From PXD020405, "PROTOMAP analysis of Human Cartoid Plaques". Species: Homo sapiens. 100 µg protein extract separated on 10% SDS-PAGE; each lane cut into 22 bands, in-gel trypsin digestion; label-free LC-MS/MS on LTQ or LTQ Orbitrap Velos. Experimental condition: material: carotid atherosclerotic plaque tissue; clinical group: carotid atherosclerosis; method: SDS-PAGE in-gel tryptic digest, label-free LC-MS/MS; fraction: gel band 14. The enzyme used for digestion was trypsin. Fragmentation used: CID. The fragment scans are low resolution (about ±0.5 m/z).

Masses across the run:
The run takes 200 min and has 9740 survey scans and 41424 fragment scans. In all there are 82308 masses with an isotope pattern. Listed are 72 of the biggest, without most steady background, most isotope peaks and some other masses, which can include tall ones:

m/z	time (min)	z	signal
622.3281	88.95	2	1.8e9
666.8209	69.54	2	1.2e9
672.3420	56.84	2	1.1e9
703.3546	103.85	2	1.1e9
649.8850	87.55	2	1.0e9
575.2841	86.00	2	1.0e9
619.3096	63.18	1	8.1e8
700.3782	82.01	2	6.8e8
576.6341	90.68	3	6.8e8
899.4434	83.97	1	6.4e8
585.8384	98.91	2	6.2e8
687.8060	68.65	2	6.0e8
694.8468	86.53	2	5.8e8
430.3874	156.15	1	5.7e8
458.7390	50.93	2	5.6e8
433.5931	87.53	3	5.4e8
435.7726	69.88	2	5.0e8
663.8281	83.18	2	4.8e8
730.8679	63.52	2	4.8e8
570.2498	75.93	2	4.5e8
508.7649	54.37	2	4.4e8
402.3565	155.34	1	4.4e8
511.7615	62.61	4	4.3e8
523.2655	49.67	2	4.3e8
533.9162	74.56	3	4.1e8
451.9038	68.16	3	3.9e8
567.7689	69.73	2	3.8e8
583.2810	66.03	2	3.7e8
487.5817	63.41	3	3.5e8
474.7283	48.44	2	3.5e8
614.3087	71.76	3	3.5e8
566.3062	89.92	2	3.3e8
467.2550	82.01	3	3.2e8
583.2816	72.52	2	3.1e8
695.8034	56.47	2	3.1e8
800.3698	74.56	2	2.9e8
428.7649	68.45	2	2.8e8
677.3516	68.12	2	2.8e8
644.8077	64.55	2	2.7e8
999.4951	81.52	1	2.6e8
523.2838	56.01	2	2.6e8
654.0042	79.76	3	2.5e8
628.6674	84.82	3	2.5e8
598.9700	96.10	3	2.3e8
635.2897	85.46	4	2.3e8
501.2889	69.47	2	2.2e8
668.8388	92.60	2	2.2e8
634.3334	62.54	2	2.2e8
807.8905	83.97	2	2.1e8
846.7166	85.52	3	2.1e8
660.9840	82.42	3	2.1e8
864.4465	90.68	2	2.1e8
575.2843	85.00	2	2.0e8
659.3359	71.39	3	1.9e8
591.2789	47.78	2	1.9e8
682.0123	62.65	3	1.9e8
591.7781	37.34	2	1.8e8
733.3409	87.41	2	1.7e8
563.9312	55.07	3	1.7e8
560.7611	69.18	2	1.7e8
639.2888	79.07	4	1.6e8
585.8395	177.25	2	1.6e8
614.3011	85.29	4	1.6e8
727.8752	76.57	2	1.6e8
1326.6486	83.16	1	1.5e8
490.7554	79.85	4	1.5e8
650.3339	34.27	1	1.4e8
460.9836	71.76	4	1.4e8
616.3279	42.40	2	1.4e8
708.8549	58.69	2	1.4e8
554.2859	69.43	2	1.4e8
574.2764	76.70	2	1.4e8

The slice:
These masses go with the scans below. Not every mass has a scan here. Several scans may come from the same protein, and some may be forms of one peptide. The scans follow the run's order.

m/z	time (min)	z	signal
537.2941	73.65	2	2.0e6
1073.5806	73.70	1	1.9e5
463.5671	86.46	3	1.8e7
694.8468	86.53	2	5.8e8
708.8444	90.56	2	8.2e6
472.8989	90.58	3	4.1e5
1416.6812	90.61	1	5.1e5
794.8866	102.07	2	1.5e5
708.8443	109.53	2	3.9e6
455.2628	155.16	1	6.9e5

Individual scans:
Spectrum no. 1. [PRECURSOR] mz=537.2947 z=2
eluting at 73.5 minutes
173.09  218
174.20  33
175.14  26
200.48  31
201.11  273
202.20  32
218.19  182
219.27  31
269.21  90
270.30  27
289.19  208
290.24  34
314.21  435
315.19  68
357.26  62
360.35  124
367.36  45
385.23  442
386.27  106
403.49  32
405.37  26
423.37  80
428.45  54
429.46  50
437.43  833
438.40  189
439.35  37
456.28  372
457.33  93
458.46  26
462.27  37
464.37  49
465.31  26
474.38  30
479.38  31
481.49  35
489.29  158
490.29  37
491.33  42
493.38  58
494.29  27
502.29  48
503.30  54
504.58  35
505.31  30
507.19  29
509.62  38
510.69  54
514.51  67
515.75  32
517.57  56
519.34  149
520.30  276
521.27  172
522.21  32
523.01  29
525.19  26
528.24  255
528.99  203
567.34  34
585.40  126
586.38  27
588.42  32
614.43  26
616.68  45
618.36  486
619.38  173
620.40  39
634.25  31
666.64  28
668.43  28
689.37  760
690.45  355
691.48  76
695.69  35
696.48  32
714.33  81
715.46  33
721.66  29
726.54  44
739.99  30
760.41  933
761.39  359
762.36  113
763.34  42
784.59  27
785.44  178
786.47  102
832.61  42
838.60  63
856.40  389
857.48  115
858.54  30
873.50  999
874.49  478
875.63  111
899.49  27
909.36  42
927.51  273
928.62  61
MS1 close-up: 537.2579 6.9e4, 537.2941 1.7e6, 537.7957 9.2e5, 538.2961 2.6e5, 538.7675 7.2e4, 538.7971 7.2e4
Ranked matches:
#1 SLLAAEEAAAK (high, 99%)
Assignments:
- a2, 173.09
- b2, 201.11
- y2, 218.19
- y3, 289.19
- b3, 314.21
- a4, 357.26
- y4, 360.35
- b4, 385.23
- b4 isotope, 386.27
- y9++, 437.43
- b5, 456.28
- b5 isotope, 457.33
- y5, 489.29
- y5 isotope, 490.29
- p-H2O++, 528.24
- b6-H2O, 567.34
- b6, 585.40
- b6 isotope, 586.38
- y6, 618.36
- y6 isotope, 619.38
- y7, 689.37
- y7 isotope, 690.45
- b7, 714.33
- b7 isotope, 715.46
- y8, 760.41
- y8 isotope, 761.39
- b8, 785.44
- b8 isotope, 786.47
- b9, 856.40
- b9 isotope, 857.48
- y9, 873.50
- y9 isotope, 874.49
- b10, 927.51
- b10 isotope, 928.62

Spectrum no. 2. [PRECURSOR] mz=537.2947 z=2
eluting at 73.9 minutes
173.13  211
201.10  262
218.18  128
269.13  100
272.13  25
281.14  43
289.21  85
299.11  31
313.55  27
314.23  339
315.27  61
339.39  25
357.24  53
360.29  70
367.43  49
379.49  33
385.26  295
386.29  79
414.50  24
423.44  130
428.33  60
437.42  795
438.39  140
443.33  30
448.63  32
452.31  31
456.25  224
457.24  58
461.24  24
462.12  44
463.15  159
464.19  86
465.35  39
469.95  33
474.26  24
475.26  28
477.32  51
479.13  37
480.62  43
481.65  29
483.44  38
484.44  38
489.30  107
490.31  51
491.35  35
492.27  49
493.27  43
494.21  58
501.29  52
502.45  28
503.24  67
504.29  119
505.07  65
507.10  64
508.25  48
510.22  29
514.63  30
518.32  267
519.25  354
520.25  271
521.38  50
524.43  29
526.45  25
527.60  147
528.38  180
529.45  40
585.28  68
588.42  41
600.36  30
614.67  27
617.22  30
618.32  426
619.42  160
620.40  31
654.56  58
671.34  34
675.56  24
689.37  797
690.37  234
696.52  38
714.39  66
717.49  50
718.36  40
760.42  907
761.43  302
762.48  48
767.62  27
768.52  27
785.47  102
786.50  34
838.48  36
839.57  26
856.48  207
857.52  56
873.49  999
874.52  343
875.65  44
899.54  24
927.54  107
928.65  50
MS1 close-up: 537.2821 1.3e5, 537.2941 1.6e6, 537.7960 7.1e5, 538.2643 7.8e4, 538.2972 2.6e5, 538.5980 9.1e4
The same precursor as scan 1 and at about the same time. Recurring here: scan 1's y3, y4, y5, y6, y7, y8, y9 and y9++.
Ranked matches:
#1 SLLAAEEAAAK (high, 99%)
Assignments:
- a2, 173.13
- b2, 201.10
- y2, 218.18
- y3, 289.21
- b3, 314.23
- a4, 357.24
- y4, 360.29
- b4, 385.26
- b4 isotope, 386.29
- y9++, 437.42
- b5, 456.25
- b5 isotope, 457.24
- y5, 489.30
- p-H2O++, 528.38
- b6, 585.28
- y6-H2O, 600.36
- y6, 618.32
- y6 isotope, 619.42
- y7-H2O, 671.34
- y7, 689.37
- y7 isotope, 690.37
- b7, 714.39
- y8, 760.42
- y8 isotope, 761.43
- b8, 785.47
- b8 isotope, 786.50
- b9-H2O, 838.48
- b9, 856.48
- b9 isotope, 857.52
- y9, 873.49
- y9 isotope, 874.52
- b10, 927.54
- b10 isotope, 928.65

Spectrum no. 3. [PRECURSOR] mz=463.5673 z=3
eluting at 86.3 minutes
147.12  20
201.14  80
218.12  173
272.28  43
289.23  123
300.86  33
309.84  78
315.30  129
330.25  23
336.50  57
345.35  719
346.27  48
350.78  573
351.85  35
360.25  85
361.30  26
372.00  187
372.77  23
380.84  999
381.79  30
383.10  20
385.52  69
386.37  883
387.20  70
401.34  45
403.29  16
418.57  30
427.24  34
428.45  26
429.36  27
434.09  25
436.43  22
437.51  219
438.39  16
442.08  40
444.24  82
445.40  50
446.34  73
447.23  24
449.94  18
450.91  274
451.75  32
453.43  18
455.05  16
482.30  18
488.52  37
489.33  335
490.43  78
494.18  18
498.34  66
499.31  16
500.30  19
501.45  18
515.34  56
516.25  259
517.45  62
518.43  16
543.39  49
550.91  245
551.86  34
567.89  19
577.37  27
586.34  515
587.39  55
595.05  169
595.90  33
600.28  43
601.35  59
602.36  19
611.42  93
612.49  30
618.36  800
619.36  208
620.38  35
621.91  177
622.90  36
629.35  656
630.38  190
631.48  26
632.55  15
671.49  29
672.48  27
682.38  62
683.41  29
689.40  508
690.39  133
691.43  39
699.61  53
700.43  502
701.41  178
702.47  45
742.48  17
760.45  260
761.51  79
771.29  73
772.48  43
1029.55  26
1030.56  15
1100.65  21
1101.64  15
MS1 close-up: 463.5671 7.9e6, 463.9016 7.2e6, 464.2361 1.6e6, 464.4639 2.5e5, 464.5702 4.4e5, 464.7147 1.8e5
Relative to scan 1, this peptide measures about 315.11 Da heavier. The peaks in common include that scan's y2, y3, y4, y5, y6, y7, y8 and y9++. Moved by the same mass: scan 1's b2 to 516.25 (b5 here), b3 to 629.35 (b6 here), b4 to 700.43 (b7 here), b7 to 1029.55 (b10 here), b8 to 1100.65 (b11 here).
Ranked matches:
#1 AEDSLLAAEEAAAK (high, 99%)
Assignments:
- y1, 147.12
- y2, 218.12
- y3, 289.23
- b6++, 315.30
- y7++, 345.35
- b7++, 350.78
- y4, 360.25
- y4 isotope, 361.30
- y8++, 380.84
- b8++, 386.37
- y9++, 437.51
- b9++, 450.91
- y5, 489.33
- y5 isotope, 490.43
- b5-H2O, 498.34
- b5-H2O isotope, 499.31
- b10++, 515.34
- b5, 516.25
- b5 isotope, 517.45
- b11++, 550.91
- b12++, 586.34
- y12++, 595.05
- b6-H2O, 611.42
- b6-H2O isotope, 612.49
- y6, 618.36
- y6 isotope, 619.36
- b13++, 621.91
- b6, 629.35
- b6 isotope, 630.38
- b7-H2O, 682.38
- b7-H2O isotope, 683.41
- y7, 689.40
- y7 isotope, 690.39
- b7, 700.43
- b7 isotope, 701.41
- y8, 760.45
- y8 isotope, 761.51
- b10, 1029.55
- b10 isotope, 1030.56
- b11, 1100.65
- b11 isotope, 1101.64

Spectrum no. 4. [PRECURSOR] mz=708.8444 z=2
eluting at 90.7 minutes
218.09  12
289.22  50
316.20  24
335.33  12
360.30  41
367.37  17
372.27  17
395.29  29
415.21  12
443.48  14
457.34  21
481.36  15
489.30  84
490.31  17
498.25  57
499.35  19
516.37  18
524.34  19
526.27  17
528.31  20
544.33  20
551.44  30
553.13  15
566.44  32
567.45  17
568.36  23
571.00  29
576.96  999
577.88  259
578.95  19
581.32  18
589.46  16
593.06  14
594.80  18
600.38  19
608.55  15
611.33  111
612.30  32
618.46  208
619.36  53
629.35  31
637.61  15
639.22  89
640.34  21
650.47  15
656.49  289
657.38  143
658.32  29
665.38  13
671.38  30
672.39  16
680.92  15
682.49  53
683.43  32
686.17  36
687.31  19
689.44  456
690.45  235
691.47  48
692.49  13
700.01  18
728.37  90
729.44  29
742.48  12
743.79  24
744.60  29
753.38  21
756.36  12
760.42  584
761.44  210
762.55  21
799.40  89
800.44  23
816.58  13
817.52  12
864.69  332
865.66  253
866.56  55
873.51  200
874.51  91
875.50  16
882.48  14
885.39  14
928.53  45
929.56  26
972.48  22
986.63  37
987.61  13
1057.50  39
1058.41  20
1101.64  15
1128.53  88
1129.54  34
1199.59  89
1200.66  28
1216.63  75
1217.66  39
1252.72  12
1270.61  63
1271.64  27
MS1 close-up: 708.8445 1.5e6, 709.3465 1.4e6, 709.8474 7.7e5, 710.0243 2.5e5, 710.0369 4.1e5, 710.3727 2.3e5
Against scan 3, the neutral mass is about 27.99 Da heavier. The peaks in common include scan 3's y3, y4, y5, y6, y7 and y8. Moved by the same mass: that scan's b6 to 657.38, b7 to 728.37, b10 to 1057.50, b11 to 1128.53.
Ranked matches:
#1 AEDS[Formyl]LLAAEEAAAK (fairly high, 85%)
Assignments:
- y3, 289.22
- b3, 316.20
- y4, 360.30
- y5, 489.30
- y5 isotope, 490.31
- y11++, 551.44
- y6, 618.46
- y6 isotope, 619.36
- a6, 629.35
- b6-H2O, 639.22
- b6, 657.38
- b6 isotope, 658.32
- y7-H2O, 671.38
- y7, 689.44
- y7 isotope, 690.45
- b7, 728.37
- b7 isotope, 729.44
- y8, 760.42
- y8 isotope, 761.44
- b8, 799.40
- b8 isotope, 800.44
- y9, 873.51
- y9 isotope, 874.51
- b9, 928.53
- b9 isotope, 929.56
- y10, 986.63
- y10 isotope, 987.61
- b10, 1057.50
- b10 isotope, 1058.41
- b11, 1128.53
- b11 isotope, 1129.54
- b12, 1199.59
- b12 isotope, 1200.66
- y12, 1216.63
- y12 isotope, 1217.66
- b13, 1270.61
- b13 isotope, 1271.64

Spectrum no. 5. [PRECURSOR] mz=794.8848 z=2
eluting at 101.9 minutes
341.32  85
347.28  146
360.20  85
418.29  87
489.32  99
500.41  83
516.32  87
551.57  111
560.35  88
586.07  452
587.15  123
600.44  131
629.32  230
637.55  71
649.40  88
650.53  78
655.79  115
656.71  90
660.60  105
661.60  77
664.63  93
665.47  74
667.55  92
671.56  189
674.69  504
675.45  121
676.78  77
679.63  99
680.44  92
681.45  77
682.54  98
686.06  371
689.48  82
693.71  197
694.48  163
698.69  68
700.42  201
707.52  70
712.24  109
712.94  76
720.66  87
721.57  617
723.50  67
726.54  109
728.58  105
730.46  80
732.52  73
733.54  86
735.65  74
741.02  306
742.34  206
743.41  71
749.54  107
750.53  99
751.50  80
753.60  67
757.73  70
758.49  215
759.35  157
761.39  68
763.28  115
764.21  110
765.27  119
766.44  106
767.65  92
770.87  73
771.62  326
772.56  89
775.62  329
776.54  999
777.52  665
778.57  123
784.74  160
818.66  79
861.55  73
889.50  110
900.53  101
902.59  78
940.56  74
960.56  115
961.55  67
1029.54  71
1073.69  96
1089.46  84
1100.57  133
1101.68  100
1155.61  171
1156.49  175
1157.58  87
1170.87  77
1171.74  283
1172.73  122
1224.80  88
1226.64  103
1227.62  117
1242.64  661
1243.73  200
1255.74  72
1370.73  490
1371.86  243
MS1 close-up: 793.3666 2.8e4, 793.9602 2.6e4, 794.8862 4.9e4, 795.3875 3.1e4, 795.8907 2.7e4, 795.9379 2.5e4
Compared with scan 3, this peptide measures about 200.07 Da heavier. Recurring here: scan 3's b5, b6, b7, b10 and b11. Shifted by that mass, divided by the ion's charge: scan 3's b13++ to 721.57 (b15++ here), y1 to 347.28 (y3 here), y2 to 418.29 (y4 here), y3 to 489.32 (y5 here), y4 to 560.35 (y6 here).
Ranked matches:
#1 AEDSLLAAEEAAAKAE (high, 99%)
Assignments:
- y3, 347.28
- y4, 418.29
- y5, 489.32
- b5, 516.32
- y6, 560.35
- b6, 629.32
- y13++, 637.55
- b14++ or y14-H2O++, 686.06
- y7, 689.48
- b7, 700.42
- b15++, 721.57
- b8, 771.62
- b8 isotope, 772.56
- y9, 889.50
- b9, 900.53
- y10, 960.56
- y10 isotope, 961.55
- b10, 1029.54
- y11, 1073.69
- b11, 1100.57
- b11 isotope, 1101.68
- b12, 1171.74
- b12 isotope, 1172.73
- b13, 1242.64
- b13 isotope, 1243.73
- y13-H2O, 1255.74
- b14, 1370.73
- b14 isotope, 1371.86

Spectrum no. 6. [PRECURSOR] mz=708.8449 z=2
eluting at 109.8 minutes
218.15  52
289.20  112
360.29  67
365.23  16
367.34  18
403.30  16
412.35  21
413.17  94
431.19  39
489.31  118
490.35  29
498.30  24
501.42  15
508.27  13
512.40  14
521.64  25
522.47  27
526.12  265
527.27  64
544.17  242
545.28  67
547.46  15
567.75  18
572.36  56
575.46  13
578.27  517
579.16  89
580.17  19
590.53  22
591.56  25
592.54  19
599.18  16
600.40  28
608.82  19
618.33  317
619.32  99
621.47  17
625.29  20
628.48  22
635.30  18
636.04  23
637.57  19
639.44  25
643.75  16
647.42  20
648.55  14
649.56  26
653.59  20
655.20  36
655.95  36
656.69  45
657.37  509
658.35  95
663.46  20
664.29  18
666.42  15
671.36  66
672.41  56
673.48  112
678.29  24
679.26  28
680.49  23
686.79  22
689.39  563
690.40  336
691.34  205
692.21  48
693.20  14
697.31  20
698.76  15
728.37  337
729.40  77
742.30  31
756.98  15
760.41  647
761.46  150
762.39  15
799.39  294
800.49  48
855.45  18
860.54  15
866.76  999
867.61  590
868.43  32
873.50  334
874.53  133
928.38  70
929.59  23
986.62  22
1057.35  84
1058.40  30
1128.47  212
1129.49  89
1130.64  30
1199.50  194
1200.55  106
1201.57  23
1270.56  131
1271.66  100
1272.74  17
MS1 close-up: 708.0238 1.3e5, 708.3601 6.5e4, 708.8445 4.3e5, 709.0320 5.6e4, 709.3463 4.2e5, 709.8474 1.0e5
Ranked matches: no confident match

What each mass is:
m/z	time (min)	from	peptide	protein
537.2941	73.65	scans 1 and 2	SLLAAEEAAAK	TPM1
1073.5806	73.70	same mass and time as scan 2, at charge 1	SLLAAEEAAAK	TPM1
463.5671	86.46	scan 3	AEDSLLAAEEAAAK	TPM1
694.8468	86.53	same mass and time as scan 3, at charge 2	AEDSLLAAEEAAAK	TPM1
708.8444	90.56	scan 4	AEDS[Formyl]LLAAEEAAAK	TPM1
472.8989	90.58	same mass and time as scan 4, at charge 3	AEDS[Formyl]LLAAEEAAAK	TPM1
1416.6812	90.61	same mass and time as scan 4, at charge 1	AEDS[Formyl]LLAAEEAAAK	TPM1
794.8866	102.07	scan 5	AEDSLLAAEEAAAKAE	TPM1
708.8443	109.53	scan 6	unknown	-
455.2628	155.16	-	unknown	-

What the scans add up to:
- Scans 1, 2, 3, 4 and 5: 3 peptides of Isoform 6 of Tropomyosin alpha-1 chain (TPM1, P09493-6). These scans cover residues 67-82 of its 284 residues.